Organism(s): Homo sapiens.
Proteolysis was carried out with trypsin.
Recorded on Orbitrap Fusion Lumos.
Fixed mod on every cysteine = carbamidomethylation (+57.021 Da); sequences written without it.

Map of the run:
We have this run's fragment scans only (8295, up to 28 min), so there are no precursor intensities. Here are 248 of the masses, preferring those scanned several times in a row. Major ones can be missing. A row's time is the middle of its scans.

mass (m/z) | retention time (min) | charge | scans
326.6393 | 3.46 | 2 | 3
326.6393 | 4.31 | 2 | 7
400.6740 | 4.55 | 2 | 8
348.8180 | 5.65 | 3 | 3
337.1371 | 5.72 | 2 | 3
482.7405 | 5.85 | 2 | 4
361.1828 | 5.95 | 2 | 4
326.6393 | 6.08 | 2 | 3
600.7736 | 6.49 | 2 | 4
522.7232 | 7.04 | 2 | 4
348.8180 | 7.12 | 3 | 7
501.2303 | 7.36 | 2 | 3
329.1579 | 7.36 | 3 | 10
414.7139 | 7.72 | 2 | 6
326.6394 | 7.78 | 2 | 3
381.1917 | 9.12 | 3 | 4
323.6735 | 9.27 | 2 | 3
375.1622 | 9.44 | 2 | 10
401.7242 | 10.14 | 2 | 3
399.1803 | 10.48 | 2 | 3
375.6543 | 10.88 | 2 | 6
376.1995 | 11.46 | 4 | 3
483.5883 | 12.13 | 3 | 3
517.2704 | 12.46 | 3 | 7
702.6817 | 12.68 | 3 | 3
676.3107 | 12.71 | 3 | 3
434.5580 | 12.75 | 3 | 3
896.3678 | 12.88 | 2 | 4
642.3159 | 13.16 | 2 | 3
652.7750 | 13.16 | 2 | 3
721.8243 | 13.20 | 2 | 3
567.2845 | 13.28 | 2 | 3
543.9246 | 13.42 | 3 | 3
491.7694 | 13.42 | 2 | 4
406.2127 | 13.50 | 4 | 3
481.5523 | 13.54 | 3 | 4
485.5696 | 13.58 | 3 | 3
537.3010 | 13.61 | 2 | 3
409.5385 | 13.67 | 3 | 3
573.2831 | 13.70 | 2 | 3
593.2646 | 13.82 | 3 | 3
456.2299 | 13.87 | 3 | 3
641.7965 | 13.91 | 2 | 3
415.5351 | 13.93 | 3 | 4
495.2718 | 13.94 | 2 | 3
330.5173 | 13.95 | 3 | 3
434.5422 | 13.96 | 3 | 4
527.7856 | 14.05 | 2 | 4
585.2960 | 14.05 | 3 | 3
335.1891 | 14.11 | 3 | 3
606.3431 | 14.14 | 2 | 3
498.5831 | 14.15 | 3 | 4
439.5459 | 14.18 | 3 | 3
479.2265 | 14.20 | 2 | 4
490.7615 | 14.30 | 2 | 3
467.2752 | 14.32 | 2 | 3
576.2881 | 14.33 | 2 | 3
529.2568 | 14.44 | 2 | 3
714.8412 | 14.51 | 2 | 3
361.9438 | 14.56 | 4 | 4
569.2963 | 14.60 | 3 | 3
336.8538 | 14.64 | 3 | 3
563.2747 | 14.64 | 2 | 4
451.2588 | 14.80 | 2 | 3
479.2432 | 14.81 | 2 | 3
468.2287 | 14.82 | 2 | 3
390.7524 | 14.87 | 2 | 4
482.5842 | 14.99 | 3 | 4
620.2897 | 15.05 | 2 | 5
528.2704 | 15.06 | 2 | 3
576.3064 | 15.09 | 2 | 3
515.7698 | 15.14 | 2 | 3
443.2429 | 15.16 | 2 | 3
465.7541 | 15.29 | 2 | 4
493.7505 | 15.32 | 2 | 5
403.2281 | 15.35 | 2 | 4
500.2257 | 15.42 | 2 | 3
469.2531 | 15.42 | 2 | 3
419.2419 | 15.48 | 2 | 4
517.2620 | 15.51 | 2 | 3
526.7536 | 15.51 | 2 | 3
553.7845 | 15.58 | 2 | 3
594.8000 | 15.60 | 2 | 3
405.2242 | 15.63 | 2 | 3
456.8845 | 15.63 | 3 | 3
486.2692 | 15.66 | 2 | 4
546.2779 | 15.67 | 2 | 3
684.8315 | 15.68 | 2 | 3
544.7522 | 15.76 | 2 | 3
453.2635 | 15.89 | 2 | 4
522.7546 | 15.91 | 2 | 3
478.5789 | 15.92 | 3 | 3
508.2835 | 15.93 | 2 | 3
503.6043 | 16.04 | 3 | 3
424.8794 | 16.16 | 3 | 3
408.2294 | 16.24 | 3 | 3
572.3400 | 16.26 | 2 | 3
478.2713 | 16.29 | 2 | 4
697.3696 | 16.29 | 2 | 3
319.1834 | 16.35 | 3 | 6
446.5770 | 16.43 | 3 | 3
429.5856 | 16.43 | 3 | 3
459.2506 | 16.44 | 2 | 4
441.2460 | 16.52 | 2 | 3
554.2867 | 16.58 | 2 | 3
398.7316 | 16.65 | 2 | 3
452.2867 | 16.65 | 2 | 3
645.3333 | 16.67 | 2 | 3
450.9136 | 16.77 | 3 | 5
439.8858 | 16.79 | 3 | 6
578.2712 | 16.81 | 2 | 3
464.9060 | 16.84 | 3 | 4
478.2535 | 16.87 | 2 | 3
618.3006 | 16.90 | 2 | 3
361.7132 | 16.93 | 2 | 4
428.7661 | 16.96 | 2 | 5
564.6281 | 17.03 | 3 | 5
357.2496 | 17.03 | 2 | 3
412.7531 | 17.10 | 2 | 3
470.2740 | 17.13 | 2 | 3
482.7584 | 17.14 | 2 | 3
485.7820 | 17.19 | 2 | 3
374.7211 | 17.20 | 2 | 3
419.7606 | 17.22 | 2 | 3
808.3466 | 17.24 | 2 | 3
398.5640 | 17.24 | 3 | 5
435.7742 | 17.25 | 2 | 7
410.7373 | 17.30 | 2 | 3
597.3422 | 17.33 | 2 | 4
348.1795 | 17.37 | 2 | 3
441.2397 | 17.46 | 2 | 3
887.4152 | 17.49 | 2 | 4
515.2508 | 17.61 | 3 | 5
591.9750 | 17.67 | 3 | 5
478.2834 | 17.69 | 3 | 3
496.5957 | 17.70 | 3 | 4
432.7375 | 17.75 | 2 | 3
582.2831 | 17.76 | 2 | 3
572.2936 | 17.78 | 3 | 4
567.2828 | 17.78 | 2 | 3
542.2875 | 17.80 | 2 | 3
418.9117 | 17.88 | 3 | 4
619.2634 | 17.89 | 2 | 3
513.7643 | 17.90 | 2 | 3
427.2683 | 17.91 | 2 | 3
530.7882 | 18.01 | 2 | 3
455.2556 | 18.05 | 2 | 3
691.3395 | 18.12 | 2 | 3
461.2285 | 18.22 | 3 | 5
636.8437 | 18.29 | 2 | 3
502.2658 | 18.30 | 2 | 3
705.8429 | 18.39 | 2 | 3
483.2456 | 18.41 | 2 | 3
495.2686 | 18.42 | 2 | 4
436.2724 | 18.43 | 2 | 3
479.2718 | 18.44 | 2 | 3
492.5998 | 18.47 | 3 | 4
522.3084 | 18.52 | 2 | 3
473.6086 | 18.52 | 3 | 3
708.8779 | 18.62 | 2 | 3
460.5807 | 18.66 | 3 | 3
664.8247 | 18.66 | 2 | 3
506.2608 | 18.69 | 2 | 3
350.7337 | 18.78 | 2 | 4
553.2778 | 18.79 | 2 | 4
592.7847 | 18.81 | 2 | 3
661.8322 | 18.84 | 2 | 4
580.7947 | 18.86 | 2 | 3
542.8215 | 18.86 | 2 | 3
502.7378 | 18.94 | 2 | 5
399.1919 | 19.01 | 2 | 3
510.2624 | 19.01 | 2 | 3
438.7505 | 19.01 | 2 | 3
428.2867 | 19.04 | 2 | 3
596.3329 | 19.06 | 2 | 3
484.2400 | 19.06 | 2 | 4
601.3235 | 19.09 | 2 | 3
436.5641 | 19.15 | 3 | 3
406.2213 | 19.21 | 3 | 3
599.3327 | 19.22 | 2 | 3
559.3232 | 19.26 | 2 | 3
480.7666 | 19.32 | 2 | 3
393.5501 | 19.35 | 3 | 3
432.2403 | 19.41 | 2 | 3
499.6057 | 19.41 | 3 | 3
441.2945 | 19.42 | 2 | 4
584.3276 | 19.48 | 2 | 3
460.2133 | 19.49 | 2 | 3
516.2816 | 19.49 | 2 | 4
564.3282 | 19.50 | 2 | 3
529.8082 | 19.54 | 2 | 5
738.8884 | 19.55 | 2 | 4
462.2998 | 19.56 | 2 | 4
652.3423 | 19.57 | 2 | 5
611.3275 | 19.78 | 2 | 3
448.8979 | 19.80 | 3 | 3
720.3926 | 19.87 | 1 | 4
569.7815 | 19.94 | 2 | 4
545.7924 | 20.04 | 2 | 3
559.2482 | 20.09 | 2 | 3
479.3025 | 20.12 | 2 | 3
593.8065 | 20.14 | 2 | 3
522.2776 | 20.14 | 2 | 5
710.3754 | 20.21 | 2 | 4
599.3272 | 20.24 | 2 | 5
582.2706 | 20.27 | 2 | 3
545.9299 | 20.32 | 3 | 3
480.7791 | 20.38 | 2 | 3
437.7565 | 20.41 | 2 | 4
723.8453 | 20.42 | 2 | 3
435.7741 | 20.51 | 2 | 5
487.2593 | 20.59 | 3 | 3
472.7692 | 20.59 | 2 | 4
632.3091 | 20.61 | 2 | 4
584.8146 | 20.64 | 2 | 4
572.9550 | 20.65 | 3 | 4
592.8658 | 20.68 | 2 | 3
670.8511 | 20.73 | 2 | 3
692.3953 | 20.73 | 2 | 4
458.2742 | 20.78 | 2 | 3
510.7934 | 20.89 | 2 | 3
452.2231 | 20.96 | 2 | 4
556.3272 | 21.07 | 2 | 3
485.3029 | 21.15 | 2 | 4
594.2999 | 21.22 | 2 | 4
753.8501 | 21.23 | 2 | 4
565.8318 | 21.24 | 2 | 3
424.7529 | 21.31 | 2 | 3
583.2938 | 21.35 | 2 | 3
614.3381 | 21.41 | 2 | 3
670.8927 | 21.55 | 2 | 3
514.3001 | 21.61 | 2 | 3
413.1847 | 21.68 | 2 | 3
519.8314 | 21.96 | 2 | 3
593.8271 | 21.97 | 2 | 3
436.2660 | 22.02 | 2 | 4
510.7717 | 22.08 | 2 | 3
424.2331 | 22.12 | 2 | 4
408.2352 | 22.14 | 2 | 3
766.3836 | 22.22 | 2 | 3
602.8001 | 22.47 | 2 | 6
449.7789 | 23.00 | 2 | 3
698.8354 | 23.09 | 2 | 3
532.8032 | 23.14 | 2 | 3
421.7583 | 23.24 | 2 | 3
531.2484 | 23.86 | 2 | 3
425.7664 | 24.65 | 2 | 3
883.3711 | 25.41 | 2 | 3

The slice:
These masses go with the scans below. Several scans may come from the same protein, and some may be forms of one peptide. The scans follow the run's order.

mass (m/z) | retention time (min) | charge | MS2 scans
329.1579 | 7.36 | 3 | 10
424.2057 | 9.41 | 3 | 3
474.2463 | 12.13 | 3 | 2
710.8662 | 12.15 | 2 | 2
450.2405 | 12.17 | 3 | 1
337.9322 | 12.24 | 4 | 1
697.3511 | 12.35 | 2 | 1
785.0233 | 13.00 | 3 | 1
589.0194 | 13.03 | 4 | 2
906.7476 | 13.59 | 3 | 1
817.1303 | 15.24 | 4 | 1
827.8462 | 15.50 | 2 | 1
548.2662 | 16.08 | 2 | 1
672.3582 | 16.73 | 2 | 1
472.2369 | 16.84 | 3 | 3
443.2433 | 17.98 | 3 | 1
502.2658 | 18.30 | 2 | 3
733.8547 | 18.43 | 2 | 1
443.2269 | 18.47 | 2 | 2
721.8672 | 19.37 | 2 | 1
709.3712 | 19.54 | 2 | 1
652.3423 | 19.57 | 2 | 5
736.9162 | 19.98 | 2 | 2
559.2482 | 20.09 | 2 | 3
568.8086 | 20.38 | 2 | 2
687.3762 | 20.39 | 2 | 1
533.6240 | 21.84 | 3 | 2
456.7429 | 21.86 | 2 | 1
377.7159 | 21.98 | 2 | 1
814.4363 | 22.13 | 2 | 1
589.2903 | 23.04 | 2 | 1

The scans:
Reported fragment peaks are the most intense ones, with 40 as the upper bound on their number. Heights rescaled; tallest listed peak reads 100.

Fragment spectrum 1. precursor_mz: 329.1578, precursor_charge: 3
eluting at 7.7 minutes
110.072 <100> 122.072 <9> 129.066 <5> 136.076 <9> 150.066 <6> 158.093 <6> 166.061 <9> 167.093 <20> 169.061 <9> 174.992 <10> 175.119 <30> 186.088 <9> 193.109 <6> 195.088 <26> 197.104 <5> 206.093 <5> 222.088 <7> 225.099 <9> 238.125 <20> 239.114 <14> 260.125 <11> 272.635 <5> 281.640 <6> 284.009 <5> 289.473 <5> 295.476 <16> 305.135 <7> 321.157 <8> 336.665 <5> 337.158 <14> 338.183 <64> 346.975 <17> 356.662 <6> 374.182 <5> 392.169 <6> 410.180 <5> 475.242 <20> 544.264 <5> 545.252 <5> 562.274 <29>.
Leading candidate: THGQSHYR, probability 99%
Interpreted peaks: 175.119 y1+ | 338.183 y2+ | 475.242 y3+ | 238.125 y3++ | 562.274 y4+ | 281.640 y4++ | 374.182 y6++ | 295.476 y7+++ | 239.114 b2+ | 158.093 y1-NH3+ | 321.157 y2-NH3+ | 544.264 y4-H2O+ | 545.252 y4-NH3+ | 272.635 y4-H2O++ | 336.665 y5-H2O++ | 337.158 y5-NH3++ | 167.093 int(HG-CO) | 186.088 int(GQ) | 195.088 int(HG) | 197.104 int(SH-CO) | 225.099 int(SH) | 410.180 int(HGQS) | 110.072 imm H | 136.076 imm Y

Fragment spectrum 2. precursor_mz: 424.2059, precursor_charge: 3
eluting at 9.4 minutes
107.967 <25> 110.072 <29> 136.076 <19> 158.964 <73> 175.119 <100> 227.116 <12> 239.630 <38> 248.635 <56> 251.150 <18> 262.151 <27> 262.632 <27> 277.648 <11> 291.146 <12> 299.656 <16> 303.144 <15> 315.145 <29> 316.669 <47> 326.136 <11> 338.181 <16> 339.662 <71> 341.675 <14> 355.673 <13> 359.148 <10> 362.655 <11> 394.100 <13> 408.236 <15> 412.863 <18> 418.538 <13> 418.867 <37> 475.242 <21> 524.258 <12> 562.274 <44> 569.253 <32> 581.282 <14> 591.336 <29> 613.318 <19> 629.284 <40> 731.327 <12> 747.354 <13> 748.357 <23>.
Relative to scan 1, this peptide measures about 285.14 Da heavier. The peaks in common include scan 1's y1+, y2+, y3+ and y4+. Moved by the same mass: that scan's b2+ to 524.258 (b4+ here).
Leading candidate: ERTHGQSHYR, probability 99%
Interpreted peaks: 175.119 y1+ | 338.181 y2+ | 475.242 y3+ | 562.274 y4+ | 747.354 y6+ | 524.258 b4+ | 262.632 b4++ | 581.282 b5+ | 291.146 b5++ | 110.072 imm H | 136.076 imm Y

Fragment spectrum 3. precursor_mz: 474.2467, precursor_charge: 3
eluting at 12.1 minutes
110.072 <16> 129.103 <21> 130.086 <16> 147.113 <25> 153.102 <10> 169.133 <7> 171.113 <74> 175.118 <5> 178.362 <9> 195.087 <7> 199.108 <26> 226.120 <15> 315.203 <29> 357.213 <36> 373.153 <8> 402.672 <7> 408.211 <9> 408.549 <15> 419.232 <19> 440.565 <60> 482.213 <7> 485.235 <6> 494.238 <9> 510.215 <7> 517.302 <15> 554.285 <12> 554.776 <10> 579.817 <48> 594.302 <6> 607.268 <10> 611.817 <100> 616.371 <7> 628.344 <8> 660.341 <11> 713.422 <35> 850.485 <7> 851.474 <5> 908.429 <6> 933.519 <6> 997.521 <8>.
Leading candidate: TPPQM(+15.99)HPVTTPAK, probability 99%
Interpreted peaks: 147.113 y1+ | 315.203 y3+ | 517.302 y5+ | 616.371 y6+ | 713.422 y7+ | 357.213 y7++ | 850.485 y8+ | 997.521 y9+ | 611.817 y11++ | 408.211 y11+++ | 660.341 y12++ | 440.565 y12+++ | 199.108 b2+ | 129.103 y1-H2O+ | 130.086 y1-NH3+ | 933.519 y9-CH4SO+ | 554.285 y10-H2O++ | 554.776 y10-NH3++ | 579.817 y11-CH4SO++ | 628.344 y12-CH4SO++ | 494.238 b9-H2O++ | 171.113 a2+ | 226.120 int(PQ) | 373.153 int(PQM(+15.99)) | 510.215 int(PQM(+15.99)H) | 607.268 int(PPQM(+15.99)H) | 110.072 imm H

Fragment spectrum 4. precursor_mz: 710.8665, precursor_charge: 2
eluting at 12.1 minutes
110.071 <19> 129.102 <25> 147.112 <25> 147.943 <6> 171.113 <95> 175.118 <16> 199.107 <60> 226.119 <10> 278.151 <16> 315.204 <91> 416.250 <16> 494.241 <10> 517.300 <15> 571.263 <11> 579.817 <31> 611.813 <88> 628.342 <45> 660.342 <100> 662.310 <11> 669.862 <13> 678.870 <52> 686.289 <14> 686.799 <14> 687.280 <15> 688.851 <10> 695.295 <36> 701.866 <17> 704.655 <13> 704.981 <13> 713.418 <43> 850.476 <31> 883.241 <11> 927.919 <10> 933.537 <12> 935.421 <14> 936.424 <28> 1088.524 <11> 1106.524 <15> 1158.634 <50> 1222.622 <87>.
Same neutral mass as scan 3, in a different charge state and at about the same time. Recurring here: scan 3's b2+, y1+, y3+, y5+, y7+, y8+, y11++ and y12++.
Leading candidate: TPPQM(+15.99)HPVTTPAK, probability 99%
Interpreted peaks: 147.112 y1+ | 315.204 y3+ | 416.250 y4+ | 517.300 y5+ | 713.418 y7+ | 850.476 y8+ | 1222.622 y11+ | 611.813 y11++ | 660.342 y12++ | 199.107 b2+ | 1106.524 b10+ | 129.102 y1-H2O+ | 579.817 y11-CH4SO++ | 628.342 y12-CH4SO++ | 278.151 b3-H2O+ | 494.241 b9-H2O++ | 1088.524 b10-H2O+ | 171.113 a2+ | 678.870 p-CH4SO++ | 701.866 p-H2O++ | 226.119 int(PQ) | 110.071 imm H

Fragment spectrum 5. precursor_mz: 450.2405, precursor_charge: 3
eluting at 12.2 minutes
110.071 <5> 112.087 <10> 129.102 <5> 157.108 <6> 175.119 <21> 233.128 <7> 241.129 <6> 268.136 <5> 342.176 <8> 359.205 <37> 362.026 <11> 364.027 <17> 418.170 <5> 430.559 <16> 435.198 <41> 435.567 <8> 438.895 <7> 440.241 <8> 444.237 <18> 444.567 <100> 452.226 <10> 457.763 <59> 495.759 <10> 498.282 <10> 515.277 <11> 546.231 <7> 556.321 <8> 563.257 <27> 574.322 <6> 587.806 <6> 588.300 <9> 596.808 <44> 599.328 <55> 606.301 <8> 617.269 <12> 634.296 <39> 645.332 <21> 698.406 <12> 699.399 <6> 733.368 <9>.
Leading candidate: RYDQAVTRPSR, probability 99%
Interpreted peaks: 175.119 y1+ | 359.205 y3+ | 457.763 y8++ | 515.277 y9++ | 596.808 y10++ | 435.198 b3+ | 563.257 b4+ | 634.296 b5+ | 733.368 b6+ | 495.759 b8++ | 587.806 b10++ | 157.108 y1-H2O+ | 342.176 y3-NH3+ | 498.282 y4-NH3+ | 599.328 y5-NH3+ | 588.300 y10-NH3++ | 418.170 b3-NH3+ | 546.231 b4-NH3+ | 617.269 b5-NH3+ | 606.301 a5+ | 444.237 p-H2O+++ | 444.567 p-NH3+++ | 112.087 imm R-NH3

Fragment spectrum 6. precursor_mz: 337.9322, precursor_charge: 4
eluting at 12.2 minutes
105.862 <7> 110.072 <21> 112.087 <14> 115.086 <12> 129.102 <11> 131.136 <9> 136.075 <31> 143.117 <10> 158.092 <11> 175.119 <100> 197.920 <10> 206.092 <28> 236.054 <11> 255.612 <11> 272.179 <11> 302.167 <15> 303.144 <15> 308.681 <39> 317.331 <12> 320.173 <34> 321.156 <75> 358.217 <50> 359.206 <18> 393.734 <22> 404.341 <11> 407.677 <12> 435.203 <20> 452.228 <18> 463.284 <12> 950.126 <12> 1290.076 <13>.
The same neutral mass as scan 5, in a different charge state and at about the same time. Recurring here: that scan's b3+, y1+ and y3+.
Leading candidate: RYDQAVTRPSR, probability 99%
Interpreted peaks: 175.119 y1+ | 359.206 y3+ | 308.681 y5++ | 358.217 y6++ | 393.734 y7++ | 320.173 b2+ | 435.203 b3+ | 158.092 y1-NH3+ | 302.167 b2-H2O+ | 303.144 b2-NH3+ | 112.087 imm R-NH3 | 136.075 imm Y

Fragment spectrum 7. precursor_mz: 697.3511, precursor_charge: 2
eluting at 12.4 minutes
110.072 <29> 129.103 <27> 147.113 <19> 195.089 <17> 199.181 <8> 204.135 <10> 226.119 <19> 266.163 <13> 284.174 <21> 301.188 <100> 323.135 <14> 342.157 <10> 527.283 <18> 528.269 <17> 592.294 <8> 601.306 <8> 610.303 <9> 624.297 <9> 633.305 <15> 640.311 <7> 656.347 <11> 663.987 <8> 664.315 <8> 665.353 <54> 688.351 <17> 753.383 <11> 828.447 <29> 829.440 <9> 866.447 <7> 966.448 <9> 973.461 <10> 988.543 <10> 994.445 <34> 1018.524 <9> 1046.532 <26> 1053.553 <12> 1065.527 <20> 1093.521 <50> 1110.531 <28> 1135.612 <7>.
Leading candidate: (-17.03)-QTQPQPHGHVPGK, probability 99%
Interpreted peaks: 147.113 y1+ | 204.135 y2+ | 301.188 y3+ | 828.447 y8+ | 1053.553 y10+ | 527.283 y10++ | 994.445 b9+ | 1093.521 b10+ | 624.297 b12++ | 129.103 y1-H2O+ | 323.135 b3-H2O+ | 966.448 a9+ | 1065.527 a10+ | 688.351 p-H2O++ | 195.089 int(HG) | 226.119 int(QP) | 528.269 int(PHGHV) | 110.072 imm H

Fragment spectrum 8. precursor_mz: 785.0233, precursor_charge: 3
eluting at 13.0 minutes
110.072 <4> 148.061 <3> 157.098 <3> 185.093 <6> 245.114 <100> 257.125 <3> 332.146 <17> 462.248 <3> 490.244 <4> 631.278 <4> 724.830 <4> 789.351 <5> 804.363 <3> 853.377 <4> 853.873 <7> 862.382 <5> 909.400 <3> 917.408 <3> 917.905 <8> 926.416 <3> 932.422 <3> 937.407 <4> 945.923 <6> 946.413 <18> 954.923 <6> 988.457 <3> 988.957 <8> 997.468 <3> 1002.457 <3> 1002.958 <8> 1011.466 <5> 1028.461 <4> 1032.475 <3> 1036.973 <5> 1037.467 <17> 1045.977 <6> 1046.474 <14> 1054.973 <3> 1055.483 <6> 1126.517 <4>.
Leading candidate: QQLHGQEQGHHGQEEQGLSPE, probability 90%
Interpreted peaks: 148.061 y1+ | 245.114 y2+ | 332.146 y3+ | 257.125 b2+ | 862.382 b15++ | 926.416 b16++ | 954.923 b17++ | 1011.466 b18++ | 1054.973 b19++ | 490.244 b4-NH3+ | 804.363 b7-NH3+ | 932.422 b8-NH3+ | 988.457 b9-H2O+ | 724.830 b13-NH3++ | 789.351 b14-NH3++ | 853.377 b15-H2O++ | 853.873 b15-NH3++ | 917.408 b16-H2O++ | 917.905 b16-NH3++ | 945.923 b17-H2O++ | 946.413 b17-NH3++ | 1002.457 b18-H2O++ | 1002.958 b18-NH3++ | 1045.977 b19-H2O++ | 1046.474 b19-NH3++ | 157.098 int(SP-CO) | 185.093 int(SP) | 110.072 imm H | 1055.483 b19++ 13C

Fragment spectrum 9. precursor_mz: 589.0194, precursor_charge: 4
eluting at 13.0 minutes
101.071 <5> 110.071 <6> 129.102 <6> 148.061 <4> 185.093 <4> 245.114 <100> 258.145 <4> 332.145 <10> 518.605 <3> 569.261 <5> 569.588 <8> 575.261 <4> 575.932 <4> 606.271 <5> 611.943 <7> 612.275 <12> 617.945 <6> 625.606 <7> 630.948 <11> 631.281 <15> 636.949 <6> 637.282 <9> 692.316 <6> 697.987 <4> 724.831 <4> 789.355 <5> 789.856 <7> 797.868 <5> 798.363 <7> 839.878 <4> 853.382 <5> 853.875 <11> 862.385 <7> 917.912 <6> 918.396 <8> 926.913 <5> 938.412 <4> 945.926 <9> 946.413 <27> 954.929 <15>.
The same neutral mass as scan 8, at another charge and at about the same time. Recurring here: that scan's b15++, b17++, y1+, y2+ and y3+.
Leading candidate: QQLHGQEQGHHGQEEQGLSPE, probability 85%
Interpreted peaks: 148.061 y1+ | 245.114 y2+ | 332.145 y3+ | 797.868 b14++ | 862.385 b15++ | 575.261 b15+++ | 617.945 b16+++ | 954.929 b17++ | 636.949 b17+++ | 724.831 b13-NH3++ | 789.355 b14-NH3++ | 853.382 b15-H2O++ | 853.875 b15-NH3++ | 917.912 b16-NH3++ | 945.926 b17-H2O++ | 946.413 b17-NH3++ | 101.071 a1+ | 185.093 int(SP) | 258.145 int(GLS) | 110.071 imm H | 637.282 b17+++ 13C | 789.856 b14-NH3++ 13C | 798.363 b14++ 13C

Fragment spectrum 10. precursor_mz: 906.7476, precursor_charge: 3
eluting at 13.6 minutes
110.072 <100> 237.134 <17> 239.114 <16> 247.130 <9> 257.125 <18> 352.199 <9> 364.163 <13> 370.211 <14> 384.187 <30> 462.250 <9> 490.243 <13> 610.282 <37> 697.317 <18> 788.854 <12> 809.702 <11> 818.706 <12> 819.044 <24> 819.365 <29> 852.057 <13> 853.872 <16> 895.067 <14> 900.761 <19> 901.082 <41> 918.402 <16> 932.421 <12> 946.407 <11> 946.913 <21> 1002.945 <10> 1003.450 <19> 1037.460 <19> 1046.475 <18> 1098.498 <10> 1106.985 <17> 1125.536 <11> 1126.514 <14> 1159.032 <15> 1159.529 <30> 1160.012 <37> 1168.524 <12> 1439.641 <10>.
Relative to scan 8, the neutral mass is about 365.17 Da heavier. The peaks in common include that scan's b2+. Moved by the same mass: scan 8's y2+ to 610.282 (y5+ here), y3+ to 697.317 (y6+ here).
Leading candidate: QQLHGQEQGHHGQEEQGLSPEHVE, probability 90%
Interpreted peaks: 247.130 y2+ | 384.187 y3+ | 610.282 y5+ | 697.317 y6+ | 257.125 b2+ | 370.211 b3+ | 239.114 b2-H2O+ | 352.199 b3-H2O+ | 490.243 b4-NH3+ | 932.421 b8-NH3+ | 1125.536 b10-H2O+ | 1126.514 b10-NH3+ | 788.854 b14-H2O++ | 853.872 b15-NH3++ | 946.407 b17-NH3++ | 1002.945 b18-NH3++ | 1046.475 b19-NH3++ | 1159.032 b21-H2O++ | 1159.529 b21-NH3++ | 900.761 p-H2O+++ | 901.082 p-NH3+++ | 237.134 int(HV) | 364.163 int(PEH) | 110.072 imm H | 946.913 b17-NH3++ 13C | 1003.450 b18-NH3++ 13C

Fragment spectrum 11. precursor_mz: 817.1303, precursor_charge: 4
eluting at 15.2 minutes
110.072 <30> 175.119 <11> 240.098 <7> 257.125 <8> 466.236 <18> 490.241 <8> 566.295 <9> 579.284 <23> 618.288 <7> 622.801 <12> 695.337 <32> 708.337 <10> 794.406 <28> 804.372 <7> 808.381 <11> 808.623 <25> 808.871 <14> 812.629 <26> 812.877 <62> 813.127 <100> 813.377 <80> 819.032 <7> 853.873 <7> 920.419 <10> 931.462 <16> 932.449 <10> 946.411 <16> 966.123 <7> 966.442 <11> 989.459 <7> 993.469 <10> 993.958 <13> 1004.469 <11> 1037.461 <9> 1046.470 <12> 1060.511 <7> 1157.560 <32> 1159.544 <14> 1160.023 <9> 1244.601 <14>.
Relative to scan 10, the neutral mass is about 547.27 Da heavier. Recurring here: scan 10's b2+. Moved by the same mass: that scan's y2+ to 794.406 (y6+ here), y3+ to 931.462 (y7+ here), y5+ to 1157.560 (y9+ here), y6+ to 1244.601 (y10+ here).
Leading candidate: QQLHGQEQGHHGQEEQGLSPEHVEVYER, probability 99%
Interpreted peaks: 175.119 y1+ | 566.295 y4+ | 695.337 y5+ | 794.406 y6+ | 931.462 y7+ | 466.236 y7++ | 1060.511 y8+ | 1157.560 y9+ | 579.284 y9++ | 1244.601 y10+ | 622.801 y10++ | 993.469 y17++ | 708.337 y18+++ | 920.419 y24+++ | 257.125 b2+ | 240.098 b2-NH3+ | 490.241 b4-NH3+ | 804.372 b7-NH3+ | 853.873 b15-NH3++ | 946.411 b17-NH3++ | 812.629 p-H2O++++ | 812.877 p-NH3++++ | 110.072 imm H | 813.127 p-NH3++++ 13C | 813.377 p-NH3++++ 13C2

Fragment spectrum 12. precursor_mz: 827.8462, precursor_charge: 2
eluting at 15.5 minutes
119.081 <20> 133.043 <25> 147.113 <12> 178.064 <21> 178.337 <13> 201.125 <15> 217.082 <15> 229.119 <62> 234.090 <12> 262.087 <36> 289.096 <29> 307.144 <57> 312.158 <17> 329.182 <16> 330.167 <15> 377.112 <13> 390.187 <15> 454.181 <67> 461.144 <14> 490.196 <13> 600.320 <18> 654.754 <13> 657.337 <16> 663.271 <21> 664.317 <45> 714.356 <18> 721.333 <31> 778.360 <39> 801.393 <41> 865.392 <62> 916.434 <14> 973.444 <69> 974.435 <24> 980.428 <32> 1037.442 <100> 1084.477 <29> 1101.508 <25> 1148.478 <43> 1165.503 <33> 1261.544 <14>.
Leading candidate: IDTCQGDSGGPLM(+15.99)CK, probability 99%
Interpreted peaks: 147.113 y1+ | 307.144 y2+ | 454.181 y3+ | 664.317 y5+ | 721.333 y6+ | 778.360 y7+ | 865.392 y8+ | 980.428 y9+ | 1037.442 y10+ | 1165.503 y11+ | 663.271 y12++ | 229.119 b2+ | 330.167 b3+ | 490.196 b4+ | 600.320 y5-CH4SO+ | 657.337 y6-CH4SO+ | 801.393 y8-CH4SO+ | 973.444 y10-CH4SO+ | 1101.508 y11-CH4SO+ | 1148.478 y11-NH3+ | 654.754 y12-NH3++ | 312.158 b3-H2O+ | 201.125 a2+ | 217.082 int(DT) | 234.090 int(TC-CO) | 262.087 int(TC) | 289.096 int(CQ) | 377.112 int(DTC) | 461.144 int(CQGD) | 133.043 imm C(cam)

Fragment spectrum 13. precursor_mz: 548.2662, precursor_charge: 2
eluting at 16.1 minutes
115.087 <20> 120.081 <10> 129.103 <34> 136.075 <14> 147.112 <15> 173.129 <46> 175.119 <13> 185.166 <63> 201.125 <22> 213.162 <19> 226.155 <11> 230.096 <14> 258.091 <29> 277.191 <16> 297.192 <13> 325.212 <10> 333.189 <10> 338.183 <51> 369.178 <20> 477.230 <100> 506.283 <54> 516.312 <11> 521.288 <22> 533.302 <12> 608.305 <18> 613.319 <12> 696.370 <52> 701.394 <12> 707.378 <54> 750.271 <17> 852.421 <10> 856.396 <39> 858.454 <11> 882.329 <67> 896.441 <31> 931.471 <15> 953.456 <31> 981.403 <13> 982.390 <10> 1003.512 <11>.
Leading candidate: AAPCYSLASR, probability 99%
Interpreted peaks: 175.119 y1+ | 333.189 y3+ | 533.302 y5+ | 696.370 y6+ | 856.396 y7+ | 953.456 y8+ | 477.230 y8++ | 115.087 a2+ | 136.075 imm Y

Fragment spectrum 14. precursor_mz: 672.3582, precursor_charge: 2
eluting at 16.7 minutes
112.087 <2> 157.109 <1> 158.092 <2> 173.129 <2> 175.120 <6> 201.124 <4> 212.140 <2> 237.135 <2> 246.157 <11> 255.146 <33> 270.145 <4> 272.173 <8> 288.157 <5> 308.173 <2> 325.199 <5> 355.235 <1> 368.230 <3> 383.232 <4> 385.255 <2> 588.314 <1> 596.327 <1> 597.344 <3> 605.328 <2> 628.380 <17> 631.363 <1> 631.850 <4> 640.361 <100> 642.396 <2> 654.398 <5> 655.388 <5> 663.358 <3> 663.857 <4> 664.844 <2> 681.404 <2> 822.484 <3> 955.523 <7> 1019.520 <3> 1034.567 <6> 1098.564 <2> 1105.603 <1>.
Leading candidate: APRPSSILM(+15.99)EAR, probability 99%
Interpreted peaks: 175.120 y1+ | 246.157 y2+ | 1019.520 y9+ | 588.314 y10++ | 325.199 b3+ | 822.484 b8+ | 1098.564 b10+ | 157.109 y1-H2O+ | 158.092 y1-NH3+ | 955.523 y9-CH4SO+ | 308.173 b3-NH3+ | 1034.567 b10-CH4SO+ | 1105.603 b11-CH4SO+ | 640.361 p-CH4SO++ | 663.358 p-H2O++ | 112.087 imm R-NH3 | 663.857 p-H2O++ 13C

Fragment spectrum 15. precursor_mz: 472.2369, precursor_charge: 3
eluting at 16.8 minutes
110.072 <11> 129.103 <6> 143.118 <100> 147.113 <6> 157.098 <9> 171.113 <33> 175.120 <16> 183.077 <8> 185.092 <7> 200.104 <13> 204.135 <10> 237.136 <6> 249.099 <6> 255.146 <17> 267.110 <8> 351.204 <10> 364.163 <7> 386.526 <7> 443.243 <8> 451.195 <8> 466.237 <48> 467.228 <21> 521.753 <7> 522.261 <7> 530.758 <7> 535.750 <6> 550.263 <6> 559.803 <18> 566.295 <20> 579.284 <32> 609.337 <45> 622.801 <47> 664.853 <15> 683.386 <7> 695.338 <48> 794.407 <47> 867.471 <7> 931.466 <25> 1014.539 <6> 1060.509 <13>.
Against scan 11, this peptide measures about 1850.80 Da lighter. The peaks in common include that scan's y4+, y5+, y6+, y7+, y7++, y8+, y9++ and y10++.
Leading candidate: GLSPEHVEVYER, probability 99%
Interpreted peaks: 175.120 y1+ | 467.228 y3+ | 566.295 y4+ | 695.338 y5+ | 794.407 y6+ | 931.466 y7+ | 466.237 y7++ | 1060.509 y8+ | 530.758 y8++ | 579.284 y9++ | 386.526 y9+++ | 622.801 y10++ | 171.113 b2+ | 521.753 y8-H2O++ | 143.118 a2+ | 157.098 int(SP-CO) | 185.092 int(SP) | 237.136 int(HV) | 249.099 int(EH-H2O) | 267.110 int(EH) | 364.163 int(PEH) | 451.195 int(SPEH) | 110.072 imm H

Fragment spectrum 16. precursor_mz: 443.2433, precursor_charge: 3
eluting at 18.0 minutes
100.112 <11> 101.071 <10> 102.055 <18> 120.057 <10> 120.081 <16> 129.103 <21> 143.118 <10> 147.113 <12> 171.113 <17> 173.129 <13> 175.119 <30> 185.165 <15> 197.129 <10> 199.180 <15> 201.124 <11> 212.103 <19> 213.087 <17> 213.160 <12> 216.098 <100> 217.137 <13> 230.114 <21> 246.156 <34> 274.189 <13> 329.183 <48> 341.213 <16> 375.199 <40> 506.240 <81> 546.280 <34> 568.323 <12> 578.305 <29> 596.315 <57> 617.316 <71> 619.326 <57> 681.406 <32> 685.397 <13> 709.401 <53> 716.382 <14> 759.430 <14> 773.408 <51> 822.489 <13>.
Compared with scan 14, this peptide measures about 15.99 Da lighter. Shared peaks include that scan's b8+, y1+ and y2+.
Leading candidate: APRPSSILMEAR, probability 99%
Interpreted peaks: 175.119 y1+ | 246.156 y2+ | 375.199 y3+ | 506.240 y4+ | 619.326 y5+ | 596.315 b6+ | 709.401 b7+ | 822.489 b8+ | 578.305 b6-H2O+ | 568.323 a6+ | 681.406 a7+ | 102.055 imm E

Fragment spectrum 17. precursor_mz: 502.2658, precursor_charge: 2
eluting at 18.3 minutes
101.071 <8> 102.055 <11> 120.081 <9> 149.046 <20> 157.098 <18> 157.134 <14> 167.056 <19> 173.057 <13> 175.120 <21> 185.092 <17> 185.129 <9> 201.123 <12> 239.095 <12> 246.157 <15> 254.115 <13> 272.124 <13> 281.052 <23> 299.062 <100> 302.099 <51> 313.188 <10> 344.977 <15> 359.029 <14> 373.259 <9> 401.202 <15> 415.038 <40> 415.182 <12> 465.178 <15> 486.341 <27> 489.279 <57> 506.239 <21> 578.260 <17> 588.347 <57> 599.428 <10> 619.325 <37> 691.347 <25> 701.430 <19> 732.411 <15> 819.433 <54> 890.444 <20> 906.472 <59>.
Relative to scan 16, this peptide measures about 324.19 Da lighter. Recurring here: scan 16's y1+, y2+, y4+ and y5+. Moved by the same mass: that scan's b6+ to 272.124 (b3+ here).
Leading candidate: PSSILMEAR, probability 99%
Interpreted peaks: 175.120 y1+ | 246.157 y2+ | 506.239 y4+ | 619.325 y5+ | 732.411 y6+ | 819.433 y7+ | 906.472 y8+ | 185.092 b2+ | 272.124 b3+ | 254.115 b3-H2O+ | 157.098 a2+ | 102.055 imm E

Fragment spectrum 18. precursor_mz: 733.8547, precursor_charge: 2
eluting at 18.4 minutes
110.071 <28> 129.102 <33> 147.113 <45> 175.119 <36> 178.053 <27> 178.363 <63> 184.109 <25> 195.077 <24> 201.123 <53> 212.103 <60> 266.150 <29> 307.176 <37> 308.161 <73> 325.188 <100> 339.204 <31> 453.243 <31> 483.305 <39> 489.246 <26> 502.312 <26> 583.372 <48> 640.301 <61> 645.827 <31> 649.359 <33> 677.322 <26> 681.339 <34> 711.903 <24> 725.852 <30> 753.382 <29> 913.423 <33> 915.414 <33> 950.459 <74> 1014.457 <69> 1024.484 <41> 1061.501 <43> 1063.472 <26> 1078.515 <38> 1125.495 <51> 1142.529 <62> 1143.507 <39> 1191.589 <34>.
Leading candidate: NPLQTCLSATM(+15.99)SK, probability 99%
Interpreted peaks: 147.113 y1+ | 640.301 y6+ | 753.382 y7+ | 913.423 y8+ | 1014.457 y9+ | 1142.529 y10+ | 212.103 b2+ | 325.188 b3+ | 453.243 b4+ | 129.102 y1-H2O+ | 950.459 y9-CH4SO+ | 1078.515 y10-CH4SO+ | 1125.495 y10-NH3+ | 195.077 b2-NH3+ | 307.176 b3-H2O+ | 308.161 b3-NH3+ | 184.109 a2+ | 201.123 int(LS) | 339.204 int(PLQ)

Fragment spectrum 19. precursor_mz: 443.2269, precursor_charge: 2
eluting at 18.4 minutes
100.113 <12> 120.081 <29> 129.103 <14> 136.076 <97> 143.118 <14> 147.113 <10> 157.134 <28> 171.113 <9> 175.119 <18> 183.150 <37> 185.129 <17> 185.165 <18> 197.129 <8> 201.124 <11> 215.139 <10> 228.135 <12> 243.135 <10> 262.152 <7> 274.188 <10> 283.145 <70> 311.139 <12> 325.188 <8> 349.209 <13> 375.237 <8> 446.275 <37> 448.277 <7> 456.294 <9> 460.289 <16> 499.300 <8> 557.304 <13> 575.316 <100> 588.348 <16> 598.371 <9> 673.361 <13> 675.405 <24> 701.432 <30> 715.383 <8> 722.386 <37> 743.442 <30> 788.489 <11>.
Leading candidate: YFEALSR, probability 99%
Interpreted peaks: 175.119 y1+ | 262.152 y2+ | 375.237 y3+ | 446.275 y4+ | 575.316 y5+ | 722.386 y6+ | 311.139 b2+ | 557.304 y5-H2O+ | 283.145 a2+ | 157.134 int(AL-CO) | 185.129 int(AL) | 201.124 int(LS) | 120.081 imm F | 136.076 imm Y

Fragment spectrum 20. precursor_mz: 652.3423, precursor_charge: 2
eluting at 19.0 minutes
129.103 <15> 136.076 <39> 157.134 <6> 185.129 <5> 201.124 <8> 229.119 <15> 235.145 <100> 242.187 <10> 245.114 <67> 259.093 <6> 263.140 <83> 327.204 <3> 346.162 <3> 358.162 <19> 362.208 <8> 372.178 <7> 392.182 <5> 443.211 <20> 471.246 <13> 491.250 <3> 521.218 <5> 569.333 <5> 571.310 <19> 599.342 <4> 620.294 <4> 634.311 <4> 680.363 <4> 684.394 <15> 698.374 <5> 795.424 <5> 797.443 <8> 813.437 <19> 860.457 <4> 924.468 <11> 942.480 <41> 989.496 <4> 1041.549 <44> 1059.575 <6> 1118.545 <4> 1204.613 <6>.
Leading candidate: VYVEELKPTPE, probability 99%
Interpreted peaks: 245.114 y2+ | 346.162 y3+ | 443.211 y4+ | 571.310 y5+ | 684.394 y6+ | 813.437 y7+ | 942.480 y8+ | 1041.549 y9+ | 1204.613 y10+ | 263.140 b2+ | 362.208 b3+ | 491.250 b4+ | 620.294 b5+ | 1059.575 b9+ | 795.424 y7-H2O+ | 924.468 y8-H2O+ | 235.145 a2+ | 201.124 int(VE-CO) | 229.119 int(VE) | 242.187 int(LK) | 259.093 int(EE) | 327.204 int(KPT) | 358.162 int(VEE) | 372.178 int(EEL) | 392.182 int(YVE) | 471.246 int(VEEL) | 136.076 imm Y

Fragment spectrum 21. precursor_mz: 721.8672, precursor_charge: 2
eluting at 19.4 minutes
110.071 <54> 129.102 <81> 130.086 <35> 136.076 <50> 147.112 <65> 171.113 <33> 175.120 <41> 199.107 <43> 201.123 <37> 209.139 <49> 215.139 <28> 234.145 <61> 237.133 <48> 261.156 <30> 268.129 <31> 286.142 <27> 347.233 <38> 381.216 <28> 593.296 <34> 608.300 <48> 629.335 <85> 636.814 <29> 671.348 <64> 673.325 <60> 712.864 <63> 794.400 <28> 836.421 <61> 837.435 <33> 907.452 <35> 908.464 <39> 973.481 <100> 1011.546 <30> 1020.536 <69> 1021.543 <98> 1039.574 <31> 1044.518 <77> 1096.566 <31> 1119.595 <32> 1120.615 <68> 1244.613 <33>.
Leading candidate: TPSLAHLDTCLSK, probability 99%
Interpreted peaks: 147.112 y1+ | 234.145 y2+ | 347.233 y3+ | 608.300 y5+ | 836.421 y7+ | 973.481 y8+ | 1044.518 y9+ | 1244.613 y11+ | 671.348 y12++ | 199.107 b2+ | 286.142 b3+ | 129.102 y1-H2O+ | 130.086 y1-NH3+ | 268.129 b3-H2O+ | 381.216 b4-H2O+ | 171.113 a2+ | 712.864 p-H2O++ | 201.123 int(SL) | 110.071 imm H

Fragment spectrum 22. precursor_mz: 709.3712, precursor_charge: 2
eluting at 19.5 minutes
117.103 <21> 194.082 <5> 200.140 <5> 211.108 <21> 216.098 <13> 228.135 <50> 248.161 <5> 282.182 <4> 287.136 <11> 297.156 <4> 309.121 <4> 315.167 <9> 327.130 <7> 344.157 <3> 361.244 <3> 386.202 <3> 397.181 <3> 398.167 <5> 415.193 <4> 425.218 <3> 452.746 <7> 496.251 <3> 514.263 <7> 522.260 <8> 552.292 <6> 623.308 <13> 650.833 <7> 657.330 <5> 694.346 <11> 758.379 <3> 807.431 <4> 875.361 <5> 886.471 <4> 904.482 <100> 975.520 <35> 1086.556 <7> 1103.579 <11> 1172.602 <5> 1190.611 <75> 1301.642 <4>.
Leading candidate: none found

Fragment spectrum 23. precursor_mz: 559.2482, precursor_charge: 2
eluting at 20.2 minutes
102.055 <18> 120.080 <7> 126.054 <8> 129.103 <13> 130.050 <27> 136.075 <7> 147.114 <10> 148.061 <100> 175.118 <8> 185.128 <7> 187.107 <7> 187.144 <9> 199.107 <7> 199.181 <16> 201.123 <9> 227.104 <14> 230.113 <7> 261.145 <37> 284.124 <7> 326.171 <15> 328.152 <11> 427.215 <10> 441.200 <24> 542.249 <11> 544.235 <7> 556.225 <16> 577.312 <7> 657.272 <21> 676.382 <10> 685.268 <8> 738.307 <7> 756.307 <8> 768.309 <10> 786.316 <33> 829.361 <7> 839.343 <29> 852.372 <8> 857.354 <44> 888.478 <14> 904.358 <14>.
Leading candidate: TPEVDDEALE, probability 99%
Interpreted peaks: 148.061 y1+ | 261.145 y2+ | 199.107 b2+ | 328.152 b3+ | 427.215 b4+ | 542.249 b5+ | 657.272 b6+ | 786.316 b7+ | 857.354 b8+ | 130.050 y1-H2O+ | 768.309 b7-H2O+ | 839.343 b8-H2O+ | 829.361 a8+ | 185.128 int(AL) | 227.104 int(PE) | 326.171 int(PEV) | 441.200 int(PEVD) | 556.225 int(PEVDD) | 685.268 int(PEVDDE) | 102.055 imm E

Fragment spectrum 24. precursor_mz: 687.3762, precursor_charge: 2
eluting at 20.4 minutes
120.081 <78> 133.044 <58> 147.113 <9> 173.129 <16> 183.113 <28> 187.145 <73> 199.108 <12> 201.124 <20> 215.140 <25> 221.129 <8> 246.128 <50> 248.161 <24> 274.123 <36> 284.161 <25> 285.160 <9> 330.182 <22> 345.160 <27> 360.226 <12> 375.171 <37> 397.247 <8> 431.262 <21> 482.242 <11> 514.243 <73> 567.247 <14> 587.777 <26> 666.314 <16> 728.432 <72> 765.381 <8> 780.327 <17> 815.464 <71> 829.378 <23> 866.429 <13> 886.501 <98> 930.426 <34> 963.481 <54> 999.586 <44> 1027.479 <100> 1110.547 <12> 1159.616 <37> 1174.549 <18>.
Leading candidate: TLCLASPTVANVK, probability 99%
Interpreted peaks: 147.113 y1+ | 360.226 y3+ | 431.262 y4+ | 728.432 y7+ | 815.464 y8+ | 886.501 y9+ | 999.586 y10+ | 1159.616 y11+ | 215.140 b2+ | 375.171 b3+ | 187.145 a2+ | 345.160 int(CLA) | 133.044 imm C(cam)
Likely also present: VTFPTYVM(+15.99)GDTK, charge 2, m/z 687.83; its peaks: 201.124 b2+ | 248.161 y2+ | 567.247 y5+ | 666.314 y6+ | 829.378 y7+ | 930.426 y8+ | 1027.479 y9+ | 1174.549 y10+

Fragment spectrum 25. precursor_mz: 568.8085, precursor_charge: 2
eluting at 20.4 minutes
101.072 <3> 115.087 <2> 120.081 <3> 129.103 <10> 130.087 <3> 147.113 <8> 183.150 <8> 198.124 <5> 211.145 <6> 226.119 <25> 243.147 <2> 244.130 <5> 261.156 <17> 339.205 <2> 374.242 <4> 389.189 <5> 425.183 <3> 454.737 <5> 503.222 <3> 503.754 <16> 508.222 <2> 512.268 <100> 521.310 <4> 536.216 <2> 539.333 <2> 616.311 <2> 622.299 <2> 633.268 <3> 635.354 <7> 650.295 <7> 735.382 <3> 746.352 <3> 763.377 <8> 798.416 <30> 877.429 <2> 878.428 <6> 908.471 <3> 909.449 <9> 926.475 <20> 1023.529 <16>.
Leading candidate: IPQYNFINK, probability 99%
Interpreted peaks: 147.113 y1+ | 261.156 y2+ | 374.242 y3+ | 521.310 y4+ | 635.354 y5+ | 798.416 y6+ | 926.475 y7+ | 1023.529 y8+ | 512.268 y8++ | 211.145 b2+ | 339.205 b3+ | 616.311 b5+ | 763.377 b6+ | 129.103 y1-H2O+ | 130.087 y1-NH3+ | 243.147 y2-H2O+ | 244.130 y2-NH3+ | 909.449 y7-NH3+ | 503.754 y8-NH3++ | 746.352 b6-NH3+ | 183.150 a2+ | 735.382 a6+ | 198.124 int(PQ-CO) | 226.119 int(PQ) | 425.183 int(YNF) | 650.295 int(PQYNF) | 101.072 imm Q | 120.081 imm F

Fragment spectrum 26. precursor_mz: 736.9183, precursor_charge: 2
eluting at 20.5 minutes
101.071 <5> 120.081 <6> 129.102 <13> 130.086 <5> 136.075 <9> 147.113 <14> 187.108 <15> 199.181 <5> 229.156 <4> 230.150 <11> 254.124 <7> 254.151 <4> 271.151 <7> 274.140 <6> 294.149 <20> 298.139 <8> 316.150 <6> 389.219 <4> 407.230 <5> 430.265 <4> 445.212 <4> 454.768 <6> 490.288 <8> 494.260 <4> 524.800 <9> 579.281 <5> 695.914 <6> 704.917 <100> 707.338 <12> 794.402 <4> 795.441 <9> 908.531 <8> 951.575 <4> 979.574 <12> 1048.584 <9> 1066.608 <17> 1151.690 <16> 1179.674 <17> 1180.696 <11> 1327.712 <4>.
Leading candidate: NRPQVSLLASIM(+15.99)K, probability 99%
Interpreted peaks: 147.113 y1+ | 294.149 y2+ | 407.230 y3+ | 494.260 y4+ | 271.151 b2+ | 795.441 b7+ | 908.531 b8+ | 454.768 b8++ | 979.574 b9+ | 490.288 b9++ | 1066.608 b10+ | 1179.674 b11+ | 129.102 y1-H2O+ | 130.086 y1-NH3+ | 230.150 y2-CH4SO+ | 430.265 y4-CH4SO+ | 254.124 b2-NH3+ | 389.219 b7-H2O++ | 1048.584 b10-H2O+ | 524.800 b10-H2O++ | 951.575 a9+ | 1151.690 a11+ | 704.917 p-CH4SO++ | 101.071 imm Q

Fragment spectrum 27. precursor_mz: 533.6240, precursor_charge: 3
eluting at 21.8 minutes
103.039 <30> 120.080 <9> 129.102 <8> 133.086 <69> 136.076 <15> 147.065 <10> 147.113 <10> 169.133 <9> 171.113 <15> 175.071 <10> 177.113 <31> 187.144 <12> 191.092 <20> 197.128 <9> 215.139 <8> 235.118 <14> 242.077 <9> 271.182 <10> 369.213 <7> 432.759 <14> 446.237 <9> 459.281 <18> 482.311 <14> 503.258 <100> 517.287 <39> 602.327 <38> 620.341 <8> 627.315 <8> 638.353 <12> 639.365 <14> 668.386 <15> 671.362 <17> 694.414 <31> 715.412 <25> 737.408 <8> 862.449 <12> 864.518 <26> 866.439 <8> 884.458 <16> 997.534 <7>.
Leading candidate: IGSPPSVVM(+15.99)LVGSSPR, probability 99%
Interpreted peaks: 446.237 y4+ | 503.258 y5+ | 602.327 y6+ | 715.412 y7+ | 862.449 y8+ | 671.362 y13++ | 171.113 b2+ | 638.353 b7+ | 884.458 b9+ | 997.534 b10+ | 639.365 y13-CH4SO++ | 620.341 b7-H2O+ | 866.439 b9-H2O+ | 627.315 int(PPSVVM(+15.99))

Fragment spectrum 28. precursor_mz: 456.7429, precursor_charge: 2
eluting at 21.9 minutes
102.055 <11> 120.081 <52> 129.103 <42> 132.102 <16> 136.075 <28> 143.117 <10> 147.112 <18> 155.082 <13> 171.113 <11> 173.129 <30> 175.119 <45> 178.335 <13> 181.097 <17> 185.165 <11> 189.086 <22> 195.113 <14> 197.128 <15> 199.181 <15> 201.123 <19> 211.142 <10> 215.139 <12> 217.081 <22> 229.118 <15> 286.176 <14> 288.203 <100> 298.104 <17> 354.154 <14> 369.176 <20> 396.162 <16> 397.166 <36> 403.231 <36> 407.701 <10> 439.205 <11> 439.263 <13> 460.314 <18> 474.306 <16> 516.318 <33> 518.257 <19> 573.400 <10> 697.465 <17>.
Leading candidate: (-17.03)-QGEVIDIR, probability 99%
Interpreted peaks: 175.119 y1+ | 288.203 y2+ | 403.231 y3+ | 516.318 y4+ | 298.104 b3+ | 102.055 imm E

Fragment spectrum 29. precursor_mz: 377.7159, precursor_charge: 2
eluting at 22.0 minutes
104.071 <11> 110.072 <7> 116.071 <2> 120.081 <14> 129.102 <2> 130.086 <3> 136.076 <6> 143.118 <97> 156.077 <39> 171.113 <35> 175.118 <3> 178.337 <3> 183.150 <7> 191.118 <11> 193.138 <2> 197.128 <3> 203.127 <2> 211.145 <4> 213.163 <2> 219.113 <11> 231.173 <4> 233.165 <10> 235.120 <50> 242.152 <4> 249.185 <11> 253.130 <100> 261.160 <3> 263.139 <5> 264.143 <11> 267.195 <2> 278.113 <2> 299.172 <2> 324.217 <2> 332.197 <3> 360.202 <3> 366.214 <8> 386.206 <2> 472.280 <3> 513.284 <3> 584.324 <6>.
Leading candidate: GLAFLPH, probability 95%
Interpreted peaks: 156.077 y1+ | 253.130 y2+ | 366.214 y3+ | 513.284 y4+ | 584.324 y5+ | 171.113 b2+ | 242.152 b3+ | 235.120 y2-H2O+ | 143.118 a2+ | 183.150 int(LP-CO) | 191.118 int(AF-CO) | 211.145 int(LP) | 219.113 int(AF) | 233.165 int(FL-CO) | 261.160 int(FL) | 332.197 int(LAF) | 110.072 imm H | 120.081 imm F

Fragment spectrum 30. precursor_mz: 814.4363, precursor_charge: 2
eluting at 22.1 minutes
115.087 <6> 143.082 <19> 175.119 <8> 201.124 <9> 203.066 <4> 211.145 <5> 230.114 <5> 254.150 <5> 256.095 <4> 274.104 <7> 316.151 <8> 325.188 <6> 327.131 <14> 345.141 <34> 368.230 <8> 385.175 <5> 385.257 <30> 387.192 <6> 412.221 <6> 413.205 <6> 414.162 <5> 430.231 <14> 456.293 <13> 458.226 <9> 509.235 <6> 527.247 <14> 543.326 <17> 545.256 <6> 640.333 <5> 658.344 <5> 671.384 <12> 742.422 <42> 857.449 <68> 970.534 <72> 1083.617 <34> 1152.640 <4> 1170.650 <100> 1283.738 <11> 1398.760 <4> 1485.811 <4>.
Leading candidate: AASDISLLDAQSAPLR, probability 99%
Interpreted peaks: 175.119 y1+ | 385.257 y3+ | 456.293 y4+ | 543.326 y5+ | 671.384 y6+ | 742.422 y7+ | 857.449 y8+ | 970.534 y9+ | 1083.617 y10+ | 1170.650 y11+ | 1283.738 y12+ | 1398.760 y13+ | 143.082 b2+ | 230.114 b3+ | 345.141 b4+ | 458.226 b5+ | 545.256 b6+ | 658.344 b7+ | 368.230 y3-NH3+ | 1152.640 y11-H2O+ | 327.131 b4-H2O+ | 527.247 b6-H2O+ | 640.333 b7-H2O+ | 115.087 a2+ | 430.231 a5+ | 201.124 int(IS) | 203.066 int(SD) | 211.145 int(PL) | 256.095 int(ASD-H2O) | 274.104 int(ASD) | 316.151 int(SDI)

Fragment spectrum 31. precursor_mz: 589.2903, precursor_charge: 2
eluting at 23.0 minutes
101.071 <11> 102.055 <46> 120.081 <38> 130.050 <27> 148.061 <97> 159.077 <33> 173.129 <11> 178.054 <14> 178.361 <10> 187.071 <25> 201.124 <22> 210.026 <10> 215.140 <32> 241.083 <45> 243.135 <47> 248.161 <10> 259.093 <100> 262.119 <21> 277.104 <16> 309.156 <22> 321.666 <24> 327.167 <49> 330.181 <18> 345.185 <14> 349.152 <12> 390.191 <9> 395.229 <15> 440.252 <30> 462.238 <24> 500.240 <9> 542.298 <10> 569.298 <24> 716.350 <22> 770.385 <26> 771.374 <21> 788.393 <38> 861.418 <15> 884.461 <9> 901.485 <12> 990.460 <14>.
Leading candidate: LSFNPTQLEE, probability 99%
Interpreted peaks: 148.061 y1+ | 277.104 y2+ | 390.191 y3+ | 716.350 y6+ | 201.124 b2+ | 462.238 b4+ | 788.393 b7+ | 901.485 b8+ | 130.050 y1-H2O+ | 259.093 y2-H2O+ | 500.240 y4-H2O+ | 330.181 b3-H2O+ | 770.385 b7-H2O+ | 771.374 b7-NH3+ | 884.461 b8-NH3+ | 173.129 a2+ | 215.140 int(LE-CO) | 243.135 int(LE) | 262.119 int(FN) | 309.156 int(PTQ-H2O) | 327.167 int(PTQ) | 349.152 int(SFN) | 440.252 int(PTQL) | 569.298 int(PTQLE) | 101.071 imm Q | 102.055 imm E | 120.081 imm F

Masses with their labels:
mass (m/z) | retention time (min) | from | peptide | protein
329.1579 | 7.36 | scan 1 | THGQSHYR | PRM2
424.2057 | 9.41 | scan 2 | ERTHGQSHYR | PRM2
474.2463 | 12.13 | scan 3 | TPPQM(+15.99)HPVTTPAK | IQCN
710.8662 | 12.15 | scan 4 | TPPQM(+15.99)HPVTTPAK | IQCN
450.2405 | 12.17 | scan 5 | RYDQAVTRPSR | IQCN
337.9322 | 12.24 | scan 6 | RYDQAVTRPSR | IQCN
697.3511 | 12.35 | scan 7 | (-17.03)-QTQPQPHGHVPGK | IQCN
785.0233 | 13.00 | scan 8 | QQLHGQEQGHHGQEEQGLSPE | PRM2
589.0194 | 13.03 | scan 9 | QQLHGQEQGHHGQEEQGLSPE | PRM2
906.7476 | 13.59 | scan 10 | QQLHGQEQGHHGQEEQGLSPEHVE | PRM2
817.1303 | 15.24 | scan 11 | QQLHGQEQGHHGQEEQGLSPEHVEVYER | PRM2
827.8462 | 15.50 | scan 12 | IDTCQGDSGGPLM(+15.99)CK | ACR
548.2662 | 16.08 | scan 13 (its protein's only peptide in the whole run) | AAPCYSLASR | CIMAP1C (rests on one peptide)
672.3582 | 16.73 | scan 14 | APRPSSILM(+15.99)EAR | ACR
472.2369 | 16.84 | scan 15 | GLSPEHVEVYER | PRM2
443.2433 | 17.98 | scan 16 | APRPSSILMEAR | ACR
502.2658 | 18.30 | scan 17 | PSSILMEAR | ACR
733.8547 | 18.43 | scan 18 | NPLQTCLSATM(+15.99)SK | IQCN
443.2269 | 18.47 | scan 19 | YFEALSR | ROPN1 (or a close relative)
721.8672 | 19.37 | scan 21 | TPSLAHLDTCLSK | IQCN
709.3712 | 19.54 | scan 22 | no label | -
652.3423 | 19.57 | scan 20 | VYVEELKPTPE | LGB of Bos taurus, a contaminant
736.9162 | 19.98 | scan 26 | NRPQVSLLASIM(+15.99)K | IQCN
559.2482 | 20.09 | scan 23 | TPEVDDEALE | LGB of Bos taurus, a contaminant
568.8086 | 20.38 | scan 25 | IPQYNFINK | SPMIP2
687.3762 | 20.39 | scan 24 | TLCLASPTVANVK | IQCN
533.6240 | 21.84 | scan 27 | IGSPPSVVM(+15.99)LVGSSPR | IQCN
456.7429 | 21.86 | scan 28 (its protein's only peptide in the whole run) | (-17.03)-QGEVIDIR | UBXN11 (rests on one peptide)
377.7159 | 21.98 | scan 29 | GLAFLPH | IQCN
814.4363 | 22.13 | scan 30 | AASDISLLDAQSAPLR | LGB of Bos taurus, a contaminant
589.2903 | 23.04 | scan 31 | LSFNPTQLEE | LGB of Bos taurus, a contaminant

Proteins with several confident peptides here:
- Scans 1, 2, 8, 9, 10, 11 and 15: 6 peptides of Protamine-2 (PRM2, P04554). These scans cover residues 19-54 of its 102 residues.
- Scans 3, 4, 5, 6, 7, 18, 21, 24, 26, 27 and 29: 9 peptides of IQ domain-containing protein N (IQCN, Q9H0B3). These scans cover residues 234-240, 301-311, 427-439, 453-478, 517-529, 703-715, 803-815 and 1052-1067 of its 1180 residues.
- Scans 12, 14, 16 and 17: 3 peptides of Acrosin (ACR, P10323). These scans cover residues 189-200 and 233-247 of its 421 residues.
- Scans 20, 23, 30 and 31: 4 peptides of Beta-lactoglobulin (LGB, P02754, Bos taurus), a common contaminant. These scans cover residues 41-67, 141-150 and 165-174 of its 178 residues.